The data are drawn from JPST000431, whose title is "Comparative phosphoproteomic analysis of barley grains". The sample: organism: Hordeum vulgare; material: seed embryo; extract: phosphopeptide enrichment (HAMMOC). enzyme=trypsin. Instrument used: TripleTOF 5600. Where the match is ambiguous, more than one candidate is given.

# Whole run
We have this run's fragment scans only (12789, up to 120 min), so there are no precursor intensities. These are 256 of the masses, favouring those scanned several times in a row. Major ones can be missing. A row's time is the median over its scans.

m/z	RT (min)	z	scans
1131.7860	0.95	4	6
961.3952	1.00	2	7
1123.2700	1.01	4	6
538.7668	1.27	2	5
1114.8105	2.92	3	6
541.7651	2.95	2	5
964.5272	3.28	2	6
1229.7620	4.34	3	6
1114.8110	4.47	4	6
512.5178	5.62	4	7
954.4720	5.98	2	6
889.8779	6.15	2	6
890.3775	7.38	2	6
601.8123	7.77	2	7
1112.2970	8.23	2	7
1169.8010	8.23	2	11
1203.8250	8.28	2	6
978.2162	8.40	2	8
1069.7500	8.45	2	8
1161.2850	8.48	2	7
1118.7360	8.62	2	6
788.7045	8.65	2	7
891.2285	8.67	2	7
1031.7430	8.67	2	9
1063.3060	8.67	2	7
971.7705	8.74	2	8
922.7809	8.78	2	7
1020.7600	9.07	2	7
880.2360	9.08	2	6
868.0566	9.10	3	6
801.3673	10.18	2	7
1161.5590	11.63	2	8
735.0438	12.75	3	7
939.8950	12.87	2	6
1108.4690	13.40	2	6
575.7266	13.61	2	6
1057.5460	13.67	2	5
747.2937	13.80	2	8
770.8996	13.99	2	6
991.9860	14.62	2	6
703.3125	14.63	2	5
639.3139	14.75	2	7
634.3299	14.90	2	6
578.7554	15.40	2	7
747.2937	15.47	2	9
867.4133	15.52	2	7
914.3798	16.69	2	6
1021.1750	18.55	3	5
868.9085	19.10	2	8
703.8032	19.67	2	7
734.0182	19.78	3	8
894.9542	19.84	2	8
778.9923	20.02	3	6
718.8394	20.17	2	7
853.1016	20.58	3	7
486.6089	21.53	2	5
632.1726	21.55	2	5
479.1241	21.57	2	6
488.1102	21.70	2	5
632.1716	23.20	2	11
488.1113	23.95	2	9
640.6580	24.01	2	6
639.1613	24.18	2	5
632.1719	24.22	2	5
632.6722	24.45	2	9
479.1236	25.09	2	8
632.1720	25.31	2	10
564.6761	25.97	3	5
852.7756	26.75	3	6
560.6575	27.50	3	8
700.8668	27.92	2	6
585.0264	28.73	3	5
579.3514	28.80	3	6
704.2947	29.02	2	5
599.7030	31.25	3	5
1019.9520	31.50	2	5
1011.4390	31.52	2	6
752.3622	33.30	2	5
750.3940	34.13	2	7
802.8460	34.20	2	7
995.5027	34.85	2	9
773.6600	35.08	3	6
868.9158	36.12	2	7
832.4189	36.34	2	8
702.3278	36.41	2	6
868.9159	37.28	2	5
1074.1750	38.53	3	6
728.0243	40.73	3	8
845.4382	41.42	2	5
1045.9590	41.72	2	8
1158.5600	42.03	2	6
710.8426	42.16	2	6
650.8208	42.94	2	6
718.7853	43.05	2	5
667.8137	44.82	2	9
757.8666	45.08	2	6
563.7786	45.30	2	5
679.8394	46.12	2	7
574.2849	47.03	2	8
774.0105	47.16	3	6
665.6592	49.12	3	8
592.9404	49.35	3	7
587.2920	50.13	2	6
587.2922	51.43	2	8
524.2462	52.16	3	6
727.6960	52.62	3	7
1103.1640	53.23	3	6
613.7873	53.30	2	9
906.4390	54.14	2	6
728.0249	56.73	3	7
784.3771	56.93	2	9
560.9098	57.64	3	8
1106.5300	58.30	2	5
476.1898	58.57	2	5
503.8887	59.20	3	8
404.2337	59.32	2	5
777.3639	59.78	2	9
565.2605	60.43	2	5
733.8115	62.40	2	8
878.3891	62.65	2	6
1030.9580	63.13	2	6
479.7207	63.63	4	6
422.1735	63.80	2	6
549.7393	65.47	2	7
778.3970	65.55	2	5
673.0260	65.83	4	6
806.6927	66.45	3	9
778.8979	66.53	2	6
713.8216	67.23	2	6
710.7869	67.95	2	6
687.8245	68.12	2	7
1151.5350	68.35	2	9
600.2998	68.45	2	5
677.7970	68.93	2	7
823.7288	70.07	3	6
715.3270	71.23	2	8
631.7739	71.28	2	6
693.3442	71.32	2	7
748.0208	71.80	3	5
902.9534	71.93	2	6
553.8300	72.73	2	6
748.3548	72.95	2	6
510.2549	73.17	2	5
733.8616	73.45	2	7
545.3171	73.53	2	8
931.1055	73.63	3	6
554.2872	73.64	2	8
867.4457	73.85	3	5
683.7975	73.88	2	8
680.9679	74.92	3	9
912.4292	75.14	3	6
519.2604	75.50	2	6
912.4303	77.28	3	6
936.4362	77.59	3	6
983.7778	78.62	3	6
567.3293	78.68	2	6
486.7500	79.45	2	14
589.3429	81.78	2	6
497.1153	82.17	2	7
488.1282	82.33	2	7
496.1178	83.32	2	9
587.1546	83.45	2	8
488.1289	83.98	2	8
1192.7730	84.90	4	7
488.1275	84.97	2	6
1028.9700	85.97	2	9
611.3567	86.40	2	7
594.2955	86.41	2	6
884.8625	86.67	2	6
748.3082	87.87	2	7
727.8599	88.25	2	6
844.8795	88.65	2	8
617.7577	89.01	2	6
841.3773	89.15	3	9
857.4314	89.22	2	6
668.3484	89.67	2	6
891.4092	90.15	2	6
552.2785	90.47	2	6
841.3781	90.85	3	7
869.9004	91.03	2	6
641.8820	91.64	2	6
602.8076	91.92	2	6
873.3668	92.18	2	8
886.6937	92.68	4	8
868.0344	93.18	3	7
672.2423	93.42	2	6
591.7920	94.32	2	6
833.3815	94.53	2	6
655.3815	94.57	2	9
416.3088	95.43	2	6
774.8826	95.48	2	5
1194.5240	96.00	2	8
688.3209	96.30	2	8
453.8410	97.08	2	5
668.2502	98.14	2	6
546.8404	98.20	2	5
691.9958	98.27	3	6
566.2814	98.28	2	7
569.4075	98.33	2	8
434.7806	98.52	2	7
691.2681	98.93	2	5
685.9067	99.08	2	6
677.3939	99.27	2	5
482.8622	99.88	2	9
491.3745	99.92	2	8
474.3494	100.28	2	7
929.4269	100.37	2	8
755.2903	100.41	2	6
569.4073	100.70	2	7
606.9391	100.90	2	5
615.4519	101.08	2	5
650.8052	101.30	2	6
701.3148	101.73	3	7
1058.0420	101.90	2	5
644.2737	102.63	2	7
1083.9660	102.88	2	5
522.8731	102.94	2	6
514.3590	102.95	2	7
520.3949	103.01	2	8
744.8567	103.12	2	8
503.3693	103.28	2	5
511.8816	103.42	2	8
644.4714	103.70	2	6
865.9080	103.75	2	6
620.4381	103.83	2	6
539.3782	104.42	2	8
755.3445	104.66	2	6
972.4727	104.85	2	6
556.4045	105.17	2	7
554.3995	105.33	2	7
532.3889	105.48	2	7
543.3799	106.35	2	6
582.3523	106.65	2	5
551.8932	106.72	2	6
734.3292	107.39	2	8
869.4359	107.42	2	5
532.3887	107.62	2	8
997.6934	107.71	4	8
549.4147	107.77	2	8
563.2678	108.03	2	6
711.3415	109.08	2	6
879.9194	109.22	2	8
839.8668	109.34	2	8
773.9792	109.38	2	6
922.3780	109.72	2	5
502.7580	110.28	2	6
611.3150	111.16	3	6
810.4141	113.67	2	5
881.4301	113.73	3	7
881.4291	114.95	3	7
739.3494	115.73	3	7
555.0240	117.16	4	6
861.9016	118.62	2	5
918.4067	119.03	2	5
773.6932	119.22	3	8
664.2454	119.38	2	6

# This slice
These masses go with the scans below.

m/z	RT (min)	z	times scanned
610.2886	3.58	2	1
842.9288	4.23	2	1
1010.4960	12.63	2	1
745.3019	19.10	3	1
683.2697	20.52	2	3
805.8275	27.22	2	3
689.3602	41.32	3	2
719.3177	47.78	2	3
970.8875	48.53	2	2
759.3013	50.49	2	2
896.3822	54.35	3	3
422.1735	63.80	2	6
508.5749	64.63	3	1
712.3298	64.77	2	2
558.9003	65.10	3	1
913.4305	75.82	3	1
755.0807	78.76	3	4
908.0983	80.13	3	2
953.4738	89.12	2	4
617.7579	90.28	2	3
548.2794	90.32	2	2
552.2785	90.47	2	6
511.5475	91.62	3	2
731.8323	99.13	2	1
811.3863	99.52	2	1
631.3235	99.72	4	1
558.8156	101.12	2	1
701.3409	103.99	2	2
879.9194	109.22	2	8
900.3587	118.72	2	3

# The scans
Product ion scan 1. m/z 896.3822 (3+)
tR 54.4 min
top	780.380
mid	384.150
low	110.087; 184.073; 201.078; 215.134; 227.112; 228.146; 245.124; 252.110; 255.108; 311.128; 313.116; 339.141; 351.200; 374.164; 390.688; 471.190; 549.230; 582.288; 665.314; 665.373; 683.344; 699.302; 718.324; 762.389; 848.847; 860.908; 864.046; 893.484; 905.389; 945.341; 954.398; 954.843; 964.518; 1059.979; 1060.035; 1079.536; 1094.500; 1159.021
Fragment annotation: 184.073 is b3-H2O; 252.110 is int(HN); 255.108 is b4-H2O; 351.200 is y3; 384.150 is b5-H2O; 471.190 is b6-H3PO4; 582.288 is y6; 665.314 is y7-H2O; 683.344 is y7; 762.389 is y8-H2O; 780.380 is y8; 848.847 is b17-H3PO4^2; 860.908 is y16^2; 893.484 is y9; 905.389 is b18-H3PO4^2; 964.518 is y10; 1059.979 is y20^2; 1079.536 is y11; 1094.500 is y21-H3PO4^2; 1159.021 is y22-H3PO4^2
Matches:
- GGSAES[+79.9663]PDSVHNNFEDALPTSGSFGK (85%)
- another sequence or form (15%)

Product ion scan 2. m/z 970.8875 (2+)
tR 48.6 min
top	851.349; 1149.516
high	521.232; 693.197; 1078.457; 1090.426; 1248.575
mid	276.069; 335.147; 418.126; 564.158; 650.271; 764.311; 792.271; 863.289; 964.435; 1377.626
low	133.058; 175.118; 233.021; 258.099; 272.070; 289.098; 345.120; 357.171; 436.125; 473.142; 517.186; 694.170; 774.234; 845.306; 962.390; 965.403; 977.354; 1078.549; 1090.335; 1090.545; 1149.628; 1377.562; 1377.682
Fragment annotation: 175.118 is y1; 276.069 is b2; 289.098 is int(C[+57.0215]Q); 335.147 is y2; 521.232 is y3; 564.158 is b4; 650.271 is y4; 693.197 is b5; 764.311 is y5; 792.271 is b6; 845.306 is b7-H2O; 851.349 is y6; 863.289 is b7; 962.390 is p-NH3^2; 964.435 is y7; 977.354 is b8; 1078.457 is y8; 1090.426 is b9; 1149.516 is y9; 1248.575 is y10; 1377.626 is y11
Matches:
- DC[+57.0215]C[+57.0215]QEVANISNEWC[+57.0215]R (99%)

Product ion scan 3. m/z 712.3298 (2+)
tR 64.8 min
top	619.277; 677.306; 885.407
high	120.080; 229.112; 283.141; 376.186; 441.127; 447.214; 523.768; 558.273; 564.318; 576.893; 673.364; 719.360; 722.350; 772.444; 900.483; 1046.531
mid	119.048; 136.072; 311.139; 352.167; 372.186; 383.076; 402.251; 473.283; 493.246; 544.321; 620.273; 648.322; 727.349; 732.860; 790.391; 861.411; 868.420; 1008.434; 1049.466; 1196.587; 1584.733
Fragment annotation: 120.080 is Imm-F; 372.186 is y3-H2O; 376.186 is b3; 447.214 is y4; 722.350 is y6; 885.407 is y7
Matches:
- LDFYYFQGQDK (90%)

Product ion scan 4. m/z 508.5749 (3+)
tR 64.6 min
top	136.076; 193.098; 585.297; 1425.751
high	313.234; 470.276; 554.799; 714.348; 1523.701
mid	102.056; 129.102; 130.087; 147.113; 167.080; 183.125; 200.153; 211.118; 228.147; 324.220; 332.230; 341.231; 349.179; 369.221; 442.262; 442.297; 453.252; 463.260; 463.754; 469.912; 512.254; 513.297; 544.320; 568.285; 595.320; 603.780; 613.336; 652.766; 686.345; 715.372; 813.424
Fragment annotation: 102.056 is Imm-E; 129.102 is y1-H2O; 130.087 is y1-NH3; 147.113 is y1; 200.153 is a2; 211.118 is b2-NH3; 228.147 is b2; 313.234 is a3; 332.230 is y3; 341.231 is b3; 453.252 is b4-NH3; 470.276 is b4; 544.320 is y5; 568.285 is b5-NH3; 585.297 is b5; 613.336 is y6-H3PO4; 714.348 is b6; 813.424 is b7
Matches:
- RALEDEVS[+79.9663]PDGKK (99%)

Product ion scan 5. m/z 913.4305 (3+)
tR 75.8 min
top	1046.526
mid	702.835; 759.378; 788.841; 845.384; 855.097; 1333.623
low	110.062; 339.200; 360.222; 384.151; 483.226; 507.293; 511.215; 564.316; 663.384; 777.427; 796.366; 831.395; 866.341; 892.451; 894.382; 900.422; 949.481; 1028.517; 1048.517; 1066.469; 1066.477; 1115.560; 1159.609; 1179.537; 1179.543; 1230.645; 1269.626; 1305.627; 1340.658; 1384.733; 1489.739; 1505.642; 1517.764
Fragment annotation: nothing assigned
Matches: unidentified

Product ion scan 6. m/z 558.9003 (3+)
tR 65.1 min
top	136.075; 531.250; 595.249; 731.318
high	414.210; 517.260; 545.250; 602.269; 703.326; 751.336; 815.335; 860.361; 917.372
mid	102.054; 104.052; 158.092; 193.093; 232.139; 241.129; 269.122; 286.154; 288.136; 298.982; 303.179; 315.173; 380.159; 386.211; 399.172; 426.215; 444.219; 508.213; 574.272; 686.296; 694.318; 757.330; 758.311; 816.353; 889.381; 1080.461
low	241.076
Fragment annotation: 102.054 is Imm-E; 104.052 is Imm-M; 136.075 is Imm-Y; 158.092 is y1-NH3; 232.139 is y2; 269.122 is b2-NH3; 286.154 is b2; 386.211 is a3; 399.172 is y7-H2O^2; 414.210 is b3; 444.219 is y4-CH4SO; 508.213 is y4; 531.250 is y5-CH4SO; 545.250 is b4; 574.272 is a5; 595.249 is y5; 602.269 is b5; 694.318 is y6-CH4SO; 731.318 is b6; 751.336 is y7-CH4SO; 758.311 is y6; 815.335 is y7; 860.361 is b7; 889.381 is a8; 917.372 is b8; 1080.461 is b9
Matches:
- REQMGEEGYSEM[+15.9949]GR (99%)

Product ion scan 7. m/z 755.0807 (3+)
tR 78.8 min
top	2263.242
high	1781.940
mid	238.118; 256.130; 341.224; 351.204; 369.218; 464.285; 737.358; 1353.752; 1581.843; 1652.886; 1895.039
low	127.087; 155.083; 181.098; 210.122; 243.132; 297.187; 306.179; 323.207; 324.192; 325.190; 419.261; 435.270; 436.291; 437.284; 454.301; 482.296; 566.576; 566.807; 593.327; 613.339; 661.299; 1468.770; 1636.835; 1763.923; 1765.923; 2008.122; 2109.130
Fragment annotation: 238.118 is b3-H2O; 256.130 is b3; 369.218 is y3; 593.327 is b6-H2O; 1652.886 is y15; 1895.039 is b18; 2008.122 is y18; 2263.242 is p
Matches:
- [+42.0106]-GGVELLQRGRPGGPRHGQPPR (60%)
- another sequence or form (40%)

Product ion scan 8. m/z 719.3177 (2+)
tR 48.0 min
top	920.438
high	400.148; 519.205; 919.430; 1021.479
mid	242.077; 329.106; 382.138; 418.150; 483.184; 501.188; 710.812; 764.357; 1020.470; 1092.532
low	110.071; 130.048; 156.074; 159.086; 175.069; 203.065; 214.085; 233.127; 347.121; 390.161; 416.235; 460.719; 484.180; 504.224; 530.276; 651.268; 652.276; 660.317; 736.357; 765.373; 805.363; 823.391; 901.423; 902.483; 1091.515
Fragment annotation: 110.071 is Imm-H; 156.074 is y1; 175.069 is a2; 203.065 is b2; 242.077 is b3-H2O; 329.106 is b4-H2O; 347.121 is b4; 390.161 is a5; 400.148 is b5-H2O; 416.235 is y3; 418.150 is b5; 501.188 is b6-H2O; 519.205 is b6; 530.276 is y4; 710.812 is p-NH3^2; 764.357 is int(PYENFL); 805.363 is y6-NH3; 901.423 is y7-H2O; 919.430 is y7; 1020.470 is y8; 1091.515 is y9
Matches:
- DSGSATPYENFLH (99%)

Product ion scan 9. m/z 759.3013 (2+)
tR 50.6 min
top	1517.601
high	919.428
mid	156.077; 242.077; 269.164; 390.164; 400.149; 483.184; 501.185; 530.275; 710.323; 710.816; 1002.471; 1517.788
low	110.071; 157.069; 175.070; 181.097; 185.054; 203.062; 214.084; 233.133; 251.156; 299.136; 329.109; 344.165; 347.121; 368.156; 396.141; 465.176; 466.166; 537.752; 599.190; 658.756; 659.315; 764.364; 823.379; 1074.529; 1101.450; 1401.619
Compared with scan 8, this peptide measures about 79.97 Da heavier. The peaks in common include scan 8's b2, b4, y1, y4 and y7.
Fragment annotation: 110.071 is Imm-H; 156.077 is y1; 175.070 is a2; 185.054 is b2-H2O; 203.062 is b2; 242.077 is b3-H2O; 269.164 is y2; 329.109 is b4-H2O; 347.121 is b4; 390.164 is int(PYE); 400.149 is b5-H2O; 501.185 is b6-H3PO4; 530.275 is y4; 659.315 is y5; 710.323 is p-H3PO4^2; 764.364 is int(PYENFL); 919.428 is y7; 1002.471 is y8-H3PO4; 1517.601 is p
Matches:
- DSGSAT[+79.9663]PYENFLH (95%)

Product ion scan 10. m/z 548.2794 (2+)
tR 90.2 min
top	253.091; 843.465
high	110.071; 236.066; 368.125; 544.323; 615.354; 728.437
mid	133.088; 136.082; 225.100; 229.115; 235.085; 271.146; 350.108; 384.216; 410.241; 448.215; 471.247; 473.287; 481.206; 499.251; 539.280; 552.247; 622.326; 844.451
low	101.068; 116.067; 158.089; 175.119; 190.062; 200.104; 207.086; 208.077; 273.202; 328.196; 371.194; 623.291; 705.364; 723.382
Fragment annotation: 110.071 is Imm-H; 175.119 is y1; 200.104 is int(AQ); 225.100 is a2; 235.085 is b2-H2O; 253.091 is b2; 328.196 is y3-NH3; 350.108 is b3-H2O; 368.125 is b3; 371.194 is int(DLAA); 473.287 is y4; 481.206 is b4; 539.280 is p-H2O^2; 544.323 is y5; 552.247 is b5; 615.354 is y6; 728.437 is y7; 843.465 is y8
Matches:
- DHDLAAQIGR (99%)

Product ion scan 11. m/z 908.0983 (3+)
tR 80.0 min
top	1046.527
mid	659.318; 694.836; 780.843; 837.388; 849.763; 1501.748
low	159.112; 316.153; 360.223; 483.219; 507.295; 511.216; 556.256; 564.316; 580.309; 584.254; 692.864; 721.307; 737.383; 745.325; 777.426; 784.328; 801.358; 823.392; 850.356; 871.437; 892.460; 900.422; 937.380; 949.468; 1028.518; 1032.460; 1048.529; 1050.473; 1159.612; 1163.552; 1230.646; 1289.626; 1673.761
Fragment annotation: nothing assigned
Matches: unassigned

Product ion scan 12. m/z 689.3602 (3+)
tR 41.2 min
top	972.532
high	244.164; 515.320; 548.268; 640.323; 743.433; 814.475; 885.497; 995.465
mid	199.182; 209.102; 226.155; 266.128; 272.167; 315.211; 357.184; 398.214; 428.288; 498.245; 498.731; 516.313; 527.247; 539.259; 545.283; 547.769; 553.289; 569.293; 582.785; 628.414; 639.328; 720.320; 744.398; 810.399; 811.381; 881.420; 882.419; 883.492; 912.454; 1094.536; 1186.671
Fragment annotation: 209.102 is b2; 226.155 is y2-H2O; 244.164 is y2; 266.128 is b3; 428.288 is y4; 498.245 is b10^2; 515.320 is y5; 539.259 is b11-NH3^2; 547.769 is b11^2; 582.785 is b12-NH3^2; 628.414 is y6; 639.328 is b6; 743.433 is y7; 810.399 is b8; 811.381 is b17-NH3^2; 814.475 is y8; 881.420 is b9; 885.497 is y9; 972.532 is y10; 995.465 is b10; 1094.536 is b11
Matches:
- AHGPYINGANVSAADLSLAPK (99%)

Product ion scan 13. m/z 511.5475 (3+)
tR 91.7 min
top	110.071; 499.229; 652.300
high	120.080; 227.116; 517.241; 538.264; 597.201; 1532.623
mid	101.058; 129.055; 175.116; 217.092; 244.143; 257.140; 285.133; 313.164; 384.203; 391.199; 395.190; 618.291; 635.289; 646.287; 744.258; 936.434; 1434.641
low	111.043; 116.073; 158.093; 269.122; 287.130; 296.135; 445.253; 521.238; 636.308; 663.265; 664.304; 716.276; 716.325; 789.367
Fragment annotation: 110.071 is Imm-H; 120.080 is Imm-F; 158.093 is y1-NH3; 175.116 is y1; 227.116 is b2-NH3; 244.143 is b2; 257.140 is int(FH-CO); 285.133 is int(FH); 287.130 is y2-NH3; 313.164 is b3-H3PO4; 384.203 is b4-H3PO4; 391.199 is y3; 395.190 is y6^2; 499.229 is b5-H3PO4; 521.238 is y4-NH3; 538.264 is y4; 597.201 is b5; 635.289 is y5-NH3; 646.287 is b6-H3PO4; 652.300 is y5; 716.276 is a6; 744.258 is b6; 789.367 is y6; 936.434 is y7; 1532.623 is p
Matches:
- SRS[+79.9663]ADFHNFSER (98%)

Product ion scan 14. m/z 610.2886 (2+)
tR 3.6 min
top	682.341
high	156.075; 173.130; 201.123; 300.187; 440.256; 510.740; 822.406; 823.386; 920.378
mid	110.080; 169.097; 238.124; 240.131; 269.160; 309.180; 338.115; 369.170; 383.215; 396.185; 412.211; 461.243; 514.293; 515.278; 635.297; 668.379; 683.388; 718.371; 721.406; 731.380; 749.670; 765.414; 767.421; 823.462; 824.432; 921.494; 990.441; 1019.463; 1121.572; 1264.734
Fragment annotation: 156.075 is y1; 169.097 is int(PA); 173.130 is a2; 201.123 is b2; 269.160 is y2; 300.187 is b3; 440.256 is b5-H3PO4; 461.243 is y10-H3PO4^2; 682.341 is y7; 822.406 is y9-H3PO4; 920.378 is y9; 921.494 is y10-H3PO4; 1019.463 is y10
Matches:
- SLVGT[+79.9663]PASSALH (70%)
- another sequence or form (30%)

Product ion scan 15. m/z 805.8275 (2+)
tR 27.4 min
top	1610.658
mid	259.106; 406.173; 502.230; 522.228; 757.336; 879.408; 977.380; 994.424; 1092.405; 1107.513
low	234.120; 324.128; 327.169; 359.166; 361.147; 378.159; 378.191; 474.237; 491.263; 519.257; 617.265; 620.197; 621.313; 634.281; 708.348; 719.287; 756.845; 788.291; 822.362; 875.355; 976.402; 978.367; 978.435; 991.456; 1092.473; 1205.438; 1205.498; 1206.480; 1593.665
Fragment annotation: 259.106 is b3; 359.166 is y3-H3PO4; 406.173 is b4; 491.263 is a5; 502.230 is b5-NH3; 519.257 is b5; 522.228 is y4-H3PO4; 617.265 is b6-NH3; 620.197 is y4; 621.313 is y5-H3PO4; 634.281 is b6; 708.348 is y6-H3PO4; 719.287 is y5; 756.845 is p-H3PO4^2; 788.291 is y6-H2O; 822.362 is y7-H3PO4; 875.355 is b9-NH3; 879.408 is y8-H3PO4; 977.380 is y8; 991.456 is b10; 994.424 is y9-H3PO4; 1092.405 is y9; 1107.513 is y10-H3PO4; 1205.498 is y10; 1610.658 is p
Matches:
- SGNFLDGNSVYDS[+79.9663]R (99%)

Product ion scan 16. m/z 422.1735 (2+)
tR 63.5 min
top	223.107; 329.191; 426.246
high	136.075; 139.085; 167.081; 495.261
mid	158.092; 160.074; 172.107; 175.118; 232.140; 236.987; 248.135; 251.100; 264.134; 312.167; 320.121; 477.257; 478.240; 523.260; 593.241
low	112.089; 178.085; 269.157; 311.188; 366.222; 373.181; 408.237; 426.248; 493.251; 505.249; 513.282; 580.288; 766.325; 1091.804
Fragment annotation: 136.075 is Imm-Y; 158.092 is y1-NH3; 175.118 is y1; 223.107 is a2; 232.140 is y2; 248.135 is y5-H3PO4^2; 251.100 is b2; 312.167 is y3-NH3; 320.121 is b3-H3PO4; 329.191 is y3; 373.181 is p-H3PO4^2; 426.246 is y4; 495.261 is y5-H3PO4; 593.241 is y5
Matches:
- SYS[+79.9663]PPGR (99%)

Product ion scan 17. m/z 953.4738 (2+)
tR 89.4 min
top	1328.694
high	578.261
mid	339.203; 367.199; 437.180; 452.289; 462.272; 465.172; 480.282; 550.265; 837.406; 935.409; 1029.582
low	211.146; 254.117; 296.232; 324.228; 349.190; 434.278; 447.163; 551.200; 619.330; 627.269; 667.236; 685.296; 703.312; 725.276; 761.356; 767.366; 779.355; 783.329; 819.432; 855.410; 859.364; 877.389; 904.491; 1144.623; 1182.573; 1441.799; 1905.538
Fragment annotation: 254.117 is b3-H3PO4; 324.228 is int(PLI); 367.199 is b4-H3PO4; 437.180 is a4; 447.163 is b4-H2O; 465.172 is b4; 480.282 is b5-H3PO4; 550.265 is a5; 578.261 is b5; 619.330 is y5; 819.432 is y7; 859.364 is b8-H2O; 904.491 is p-H3PO4^2; 1029.582 is y9; 1144.623 is y10; 1328.694 is y12; 1441.799 is y13
Matches:
- SS[+79.9663]PLIPSDPITVTIEEK (55%)
- S[+79.9663]SPLIPSDPITVTIEEK (30%)

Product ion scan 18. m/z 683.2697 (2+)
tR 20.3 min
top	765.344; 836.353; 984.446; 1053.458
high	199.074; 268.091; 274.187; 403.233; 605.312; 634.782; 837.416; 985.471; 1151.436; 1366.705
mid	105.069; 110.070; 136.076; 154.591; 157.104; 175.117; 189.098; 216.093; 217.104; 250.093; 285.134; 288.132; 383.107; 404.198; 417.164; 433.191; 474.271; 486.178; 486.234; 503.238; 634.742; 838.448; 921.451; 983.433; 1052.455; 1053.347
Fragment annotation: 175.117 is y1; 199.074 is b2-NH3; 274.187 is y2; 403.233 is y3; 474.271 is y4; 605.312 is y5; 765.344 is y6
Matches:
- SQS[+79.9663]FAC[+57.0215]MAEVR (85%)
- S[+79.9663]QSFAC[+57.0215]MAEVR (15%)

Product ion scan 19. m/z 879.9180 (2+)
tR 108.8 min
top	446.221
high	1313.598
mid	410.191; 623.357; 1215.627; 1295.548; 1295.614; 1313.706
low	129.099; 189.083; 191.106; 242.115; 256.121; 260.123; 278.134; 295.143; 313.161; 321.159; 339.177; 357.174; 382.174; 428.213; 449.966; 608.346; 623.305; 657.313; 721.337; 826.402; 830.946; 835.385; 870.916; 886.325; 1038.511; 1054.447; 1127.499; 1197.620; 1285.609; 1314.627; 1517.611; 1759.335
Fragment annotation: 191.106 is y2; 260.123 is y3-H2O; 278.134 is y3; 357.174 is int(PAST); 428.213 is y5-H2O; 446.221 is y5; 623.357 is b6-H3PO4; 657.313 is b12^2; 721.337 is b6; 826.402 is y9-H2O; 830.946 is p-H3PO4^2; 835.385 is b16^2; 870.916 is p-H2O^2; 1038.511 is y11; 1127.499 is b10; 1215.627 is b12-H3PO4; 1285.609 is a12; 1295.614 is b12-H2O; 1313.598 is b12
Matches:
- KLPSQS[+79.9663]PPPDSVPASTA (65%)
- KLPS[+79.9663]QSPPPDSVPASTA (25%)

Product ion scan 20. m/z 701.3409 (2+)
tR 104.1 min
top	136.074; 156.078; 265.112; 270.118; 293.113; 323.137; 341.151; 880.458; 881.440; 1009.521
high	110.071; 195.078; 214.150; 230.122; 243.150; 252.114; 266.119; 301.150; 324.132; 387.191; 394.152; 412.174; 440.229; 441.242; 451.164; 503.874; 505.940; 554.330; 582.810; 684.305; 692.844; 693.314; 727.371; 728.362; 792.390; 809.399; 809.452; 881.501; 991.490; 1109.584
Fragment annotation: 110.071 is Imm-H; 136.074 is Imm-Y; 156.078 is y1; 270.118 is y2; 293.113 is b2; 301.150 is int(TQA); 324.132 is y3-NH3; 341.151 is y3; 440.229 is y4; 441.242 is int(AQQI); 792.390 is y7-NH3; 880.458 is y8; 991.490 is y9-NH3; 1109.584 is y10
Matches:
- YETQAQQIVANH (99%)

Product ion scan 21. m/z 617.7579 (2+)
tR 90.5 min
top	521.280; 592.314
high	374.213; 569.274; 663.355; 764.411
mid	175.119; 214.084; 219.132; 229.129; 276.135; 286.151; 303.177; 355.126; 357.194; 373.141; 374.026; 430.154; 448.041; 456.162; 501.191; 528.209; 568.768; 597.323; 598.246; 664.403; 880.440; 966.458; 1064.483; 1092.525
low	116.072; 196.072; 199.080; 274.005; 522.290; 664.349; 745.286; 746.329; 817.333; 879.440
Fragment annotation: 175.119 is y1; 229.129 is y2-NH3; 276.135 is int(FAG); 286.151 is y3-NH3; 303.177 is y3; 373.141 is b4-H3PO4; 374.213 is y4; 521.280 is y5; 568.768 is p-H3PO4^2; 592.314 is y6; 663.355 is y7; 764.411 is y8; 879.440 is y9; 966.458 is y10
Matches:
- TS[+79.9663]SDTAAFAGAR (60%)
- T[+79.9663]SSDTAAFAGAR (35%)

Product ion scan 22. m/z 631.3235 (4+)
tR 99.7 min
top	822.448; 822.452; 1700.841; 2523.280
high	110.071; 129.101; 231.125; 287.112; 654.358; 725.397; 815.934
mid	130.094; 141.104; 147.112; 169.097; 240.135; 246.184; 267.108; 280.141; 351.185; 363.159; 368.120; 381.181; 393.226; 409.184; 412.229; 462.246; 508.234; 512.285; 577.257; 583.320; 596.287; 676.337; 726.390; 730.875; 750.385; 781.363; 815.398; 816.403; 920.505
Fragment annotation: 110.071 is Imm-H; 129.101 is y1-H2O; 147.112 is y1; 240.135 is int(APA); 246.184 is y2; 280.141 is int(AAH); 368.120 is int(HN[+0.9840]D); 409.184 is int(AAHE); 462.246 is b4-H2O; 512.285 is y4; 583.320 is y5; 654.358 is y6; 725.397 is y7; 815.398 is b16^2; 822.448 is y8; 1700.841 is b17
Matches:
- DVKHN[+0.9840]DAPGVRPGDLGAPAAAHEVK (80%)
- another sequence or form (20%)

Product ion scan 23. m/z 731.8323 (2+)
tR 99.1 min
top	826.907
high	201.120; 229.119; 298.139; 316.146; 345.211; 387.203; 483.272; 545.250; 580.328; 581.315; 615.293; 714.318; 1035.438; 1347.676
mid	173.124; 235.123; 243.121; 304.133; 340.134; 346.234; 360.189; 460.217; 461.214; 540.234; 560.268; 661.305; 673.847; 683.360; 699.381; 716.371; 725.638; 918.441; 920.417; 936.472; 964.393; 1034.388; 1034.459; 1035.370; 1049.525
Fragment annotation: 201.120 is a2; 229.119 is b2; 298.139 is b3-H2O; 316.146 is b3; 483.272 is y4; 580.328 is y5; 615.293 is b6; 1049.525 is y10-H3PO4
Matches:
- DLSLADTS[+79.9663]PHQAK (70%)
- DLSLADT[+79.9663]SPHQAK (20%)

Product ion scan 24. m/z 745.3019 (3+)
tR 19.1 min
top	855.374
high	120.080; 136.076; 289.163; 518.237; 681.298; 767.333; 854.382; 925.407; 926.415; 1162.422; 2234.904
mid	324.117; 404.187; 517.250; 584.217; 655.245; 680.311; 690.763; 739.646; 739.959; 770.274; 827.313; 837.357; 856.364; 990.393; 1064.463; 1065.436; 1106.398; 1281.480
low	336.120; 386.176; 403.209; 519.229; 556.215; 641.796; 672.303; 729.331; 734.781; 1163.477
Fragment annotation: 120.080 is Imm-F; 136.076 is Imm-Y; 289.163 is y3; 336.120 is int(DGY); 386.176 is y4-NH3; 403.209 is y4; 517.250 is y5; 584.217 is b4; 655.245 is b11^2; 672.303 is b6-H3PO4; 680.311 is y6; 690.763 is b12^2; 729.331 is b7-H3PO4; 767.333 is y7; 770.274 is b6; 827.313 is b7; 837.357 is y8-NH3; 854.382 is y8; 925.407 is y9; 990.393 is y19-H3PO4^2; 1064.463 is b10-H3PO4; 1162.422 is b10
Matches:
- RS[+79.9663]PYADGYDGFASSYNNGGR (95%)

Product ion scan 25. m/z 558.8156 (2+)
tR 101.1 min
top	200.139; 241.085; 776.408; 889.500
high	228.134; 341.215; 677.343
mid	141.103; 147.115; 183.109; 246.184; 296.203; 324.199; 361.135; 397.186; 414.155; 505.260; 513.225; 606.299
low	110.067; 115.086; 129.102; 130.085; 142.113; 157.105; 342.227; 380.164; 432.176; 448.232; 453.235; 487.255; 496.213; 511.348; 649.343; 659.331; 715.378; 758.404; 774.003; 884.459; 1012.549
Fragment annotation: 129.102 is y1-H2O; 130.085 is y1-NH3; 147.115 is y1; 200.139 is a2; 228.134 is b2; 246.184 is y2; 341.215 is b3; 361.135 is int(TGSD); 448.232 is y4; 487.255 is y5-H2O; 505.260 is y5; 606.299 is y6; 659.331 is y7-H2O; 677.343 is y7; 758.404 is y8-H2O; 776.408 is y8; 889.500 is y9
Matches:
- NIIVATGSDVK (99%)

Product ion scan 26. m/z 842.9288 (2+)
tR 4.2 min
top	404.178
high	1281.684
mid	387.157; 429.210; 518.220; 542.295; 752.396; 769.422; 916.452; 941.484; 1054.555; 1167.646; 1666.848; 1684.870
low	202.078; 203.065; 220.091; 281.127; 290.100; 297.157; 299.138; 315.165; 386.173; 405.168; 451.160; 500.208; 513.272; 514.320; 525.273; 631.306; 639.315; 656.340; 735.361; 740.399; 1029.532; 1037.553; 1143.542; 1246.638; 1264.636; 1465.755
Fragment annotation: 202.078 is b2; 203.065 is y2-NH3; 220.091 is y2; 281.127 is int(NPS-H2O); 290.100 is y3-NH3; 297.157 is b3-H2O; 299.138 is int(NPS); 315.165 is b3; 386.173 is y4-H2O; 387.157 is y4-NH3; 404.178 is y4; 429.210 is b4; 500.208 is y5-H2O; 518.220 is y5; 525.273 is b5-NH3; 542.295 is b5; 631.306 is y6; 639.315 is b6-NH3; 656.340 is b6; 752.396 is b7-NH3; 769.422 is b7; 916.452 is y9; 941.484 is b9; 1029.532 is y10; 1054.555 is b10; 1143.542 is y11; 1167.646 is b11; 1264.636 is b12-NH3; 1281.684 is b12; 1465.755 is b14
Matches:
- NSLNLNLGDILNPSNS (99%)

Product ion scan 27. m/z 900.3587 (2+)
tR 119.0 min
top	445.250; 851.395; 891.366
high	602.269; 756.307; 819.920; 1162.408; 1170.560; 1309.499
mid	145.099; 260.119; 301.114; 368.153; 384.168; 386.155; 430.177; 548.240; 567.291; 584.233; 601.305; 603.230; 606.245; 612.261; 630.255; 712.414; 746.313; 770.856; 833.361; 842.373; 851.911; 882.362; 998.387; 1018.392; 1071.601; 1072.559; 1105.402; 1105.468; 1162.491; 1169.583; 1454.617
Fragment annotation: 145.099 is a2; 260.119 is b3; 601.305 is y6-H3PO4; 756.307 is y7; 891.366 is p-H2O^2; 1018.392 is y9; 1105.402 is y10; 1309.499 is y12
Matches:
- TASSGSFGSFDGSSPS[+79.9663]NK (35%)
- TASSGSFGSFDGSS[+79.9663]PSNK (30%)
- TASSGSFGSFDGS[+79.9663]SPSNK (20%)
- another sequence or form (15%)

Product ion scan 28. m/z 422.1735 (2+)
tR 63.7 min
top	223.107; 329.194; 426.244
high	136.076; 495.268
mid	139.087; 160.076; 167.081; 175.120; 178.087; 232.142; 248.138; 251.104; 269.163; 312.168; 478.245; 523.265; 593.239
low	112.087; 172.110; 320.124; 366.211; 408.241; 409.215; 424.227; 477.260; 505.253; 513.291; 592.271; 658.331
The same precursor as scan 16 and at about the same time. The peaks in common include that scan's b2, y1, y2, y3, y4 and y5.
Fragment annotation: 112.087 is Imm-R-NH3; 136.076 is Imm-Y; 175.120 is y1; 223.107 is a2; 232.142 is y2; 248.138 is y5-H3PO4^2; 251.104 is b2; 312.168 is y3-NH3; 320.124 is b3-H3PO4; 329.194 is y3; 409.215 is y4-NH3; 426.244 is y4; 495.268 is y5-H3PO4; 593.239 is y5; 658.331 is y6-H3PO4
Matches:
- SYS[+79.9663]PPGR (99%)

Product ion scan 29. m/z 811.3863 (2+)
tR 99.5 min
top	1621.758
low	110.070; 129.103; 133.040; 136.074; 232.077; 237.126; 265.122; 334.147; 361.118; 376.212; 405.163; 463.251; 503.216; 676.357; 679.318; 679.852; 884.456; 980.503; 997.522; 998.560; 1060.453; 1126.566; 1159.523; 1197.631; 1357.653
Fragment annotation: 110.070 is Imm-H; 129.103 is y1-H2O; 136.074 is Imm-Y; 237.126 is a2; 265.122 is b2; 361.118 is int(C[+57.0215]AE); 376.212 is y3; 463.251 is y4; 676.357 is y6; 679.318 is y12^2; 884.456 is y8; 980.503 is y9-NH3; 1060.453 is b9; 1126.566 is y10; 1159.523 is b10; 1197.631 is y11; 1357.653 is y12; 1621.758 is p
Matches:
- TYC[+57.0215]AEIAHNVSTQK (99%)

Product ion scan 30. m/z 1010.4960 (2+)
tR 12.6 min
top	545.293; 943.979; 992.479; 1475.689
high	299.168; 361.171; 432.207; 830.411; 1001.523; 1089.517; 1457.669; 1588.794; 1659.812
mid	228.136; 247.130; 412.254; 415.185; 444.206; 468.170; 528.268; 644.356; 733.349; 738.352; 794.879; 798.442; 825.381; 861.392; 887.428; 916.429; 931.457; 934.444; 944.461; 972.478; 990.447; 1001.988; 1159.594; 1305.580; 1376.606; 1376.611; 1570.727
Fragment annotation: 228.136 is int(NL); 247.130 is y2; 361.171 is y3; 412.254 is int(IANL); 415.185 is y4-NH3; 432.207 is y4; 444.206 is b5; 528.268 is y5-NH3; 545.293 is y5; 644.356 is y6; 733.349 is b8; 830.411 is y8; 861.392 is b9; 931.457 is y9; 990.447 is b10; 1001.988 is p-NH3^2; 1089.517 is b11; 1159.594 is y11; 1305.580 is b13; 1376.611 is b14; 1457.669 is b15-H2O; 1475.689 is b15; 1588.794 is b16; 1659.812 is b17
Matches:
- DLGGTSTTQEVTDAVIANLD (90%)

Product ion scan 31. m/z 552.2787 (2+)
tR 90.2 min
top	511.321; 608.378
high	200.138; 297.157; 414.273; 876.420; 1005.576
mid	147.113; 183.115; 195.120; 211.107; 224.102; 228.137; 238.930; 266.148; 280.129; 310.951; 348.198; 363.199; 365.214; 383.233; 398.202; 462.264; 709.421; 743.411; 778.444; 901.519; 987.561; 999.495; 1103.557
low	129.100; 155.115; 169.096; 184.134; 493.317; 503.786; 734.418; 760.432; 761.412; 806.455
Fragment annotation: 129.100 is y1-H2O; 147.113 is y1; 169.096 is int(PA); 200.138 is a2; 211.107 is b2-NH3; 228.137 is b2; 266.148 is int(PPA); 297.157 is b3-H3PO4; 363.199 is int(PPPA); 398.202 is b4-H3PO4; 414.273 is y4; 511.321 is y5; 608.378 is y6; 709.421 is y7; 778.444 is y8-H3PO4; 876.420 is y8
Matches:
- NLS[+79.9663]TPPPAVK (98%)

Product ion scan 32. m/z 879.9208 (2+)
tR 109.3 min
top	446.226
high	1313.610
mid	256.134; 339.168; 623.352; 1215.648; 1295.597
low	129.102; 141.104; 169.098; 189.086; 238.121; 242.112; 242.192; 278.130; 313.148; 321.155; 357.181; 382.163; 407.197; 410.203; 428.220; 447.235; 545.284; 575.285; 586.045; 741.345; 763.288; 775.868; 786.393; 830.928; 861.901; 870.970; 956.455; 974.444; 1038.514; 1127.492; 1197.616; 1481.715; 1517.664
Fragment annotation: 169.098 is int(PA); 189.086 is int(ST); 278.130 is y3; 313.148 is int(PSQ); 428.220 is y5-H2O; 446.226 is y5; 545.284 is y6; 623.352 is b6-H3PO4; 741.345 is b14^2; 775.868 is b15-H2O^2; 786.393 is b16-H3PO4^2; 830.928 is p-H3PO4^2; 1038.514 is y11; 1127.492 is b10; 1215.648 is b12-H3PO4; 1295.597 is b12-H2O; 1313.610 is b12; 1481.715 is b14; 1517.664 is y15
Matches:
- KLPSQS[+79.9663]PPPDSVPASTA (80%)
- KLPS[+79.9663]QSPPPDSVPASTA (10%)

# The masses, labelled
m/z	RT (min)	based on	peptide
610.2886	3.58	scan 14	SLVGT[+79.9663]PASSALH (uncertain)
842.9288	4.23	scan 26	NSLNLNLGDILNPSNS
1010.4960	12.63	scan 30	DLGGTSTTQEVTDAVIANLD
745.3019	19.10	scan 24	RS[+79.9663]PYADGYDGFASSYNNGGR
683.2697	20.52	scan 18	SQS[+79.9663]FAC[+57.0215]MAEVR (site uncertain)
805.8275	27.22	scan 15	SGNFLDGNSVYDS[+79.9663]R
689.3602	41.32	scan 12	AHGPYINGANVSAADLSLAPK
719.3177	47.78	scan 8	DSGSATPYENFLH
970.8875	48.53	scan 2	DC[+57.0215]C[+57.0215]QEVANISNEWC[+57.0215]R
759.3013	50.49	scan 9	DSGSAT[+79.9663]PYENFLH
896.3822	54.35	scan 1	GGSAES[+79.9663]PDSVHNNFEDALPTSGSFGK
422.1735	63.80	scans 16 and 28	SYS[+79.9663]PPGR
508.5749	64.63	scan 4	RALEDEVS[+79.9663]PDGKK
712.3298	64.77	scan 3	LDFYYFQGQDK
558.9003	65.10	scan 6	REQMGEEGYSEM[+15.9949]GR
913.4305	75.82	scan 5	no label
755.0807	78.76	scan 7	[+42.0106]-GGVELLQRGRPGGPRHGQPPR (uncertain)
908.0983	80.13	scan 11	no label
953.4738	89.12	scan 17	SS[+79.9663]PLIPSDPITVTIEEK (site uncertain)
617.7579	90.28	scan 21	TS[+79.9663]SDTAAFAGAR (site uncertain)
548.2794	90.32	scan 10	DHDLAAQIGR
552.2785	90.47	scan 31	NLS[+79.9663]TPPPAVK
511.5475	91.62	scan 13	SRS[+79.9663]ADFHNFSER
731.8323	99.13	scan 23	DLSLADTS[+79.9663]PHQAK (site uncertain)
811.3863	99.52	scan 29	TYC[+57.0215]AEIAHNVSTQK
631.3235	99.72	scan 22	DVKHN[+0.9840]DAPGVRPGDLGAPAAAHEVK (uncertain)
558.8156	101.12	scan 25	NIIVATGSDVK
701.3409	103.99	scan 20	YETQAQQIVANH
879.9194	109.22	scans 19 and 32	KLPSQS[+79.9663]PPPDSVPASTA (site uncertain)
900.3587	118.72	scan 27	TASSGSFGSFDGSSPS[+79.9663]NK (site uncertain)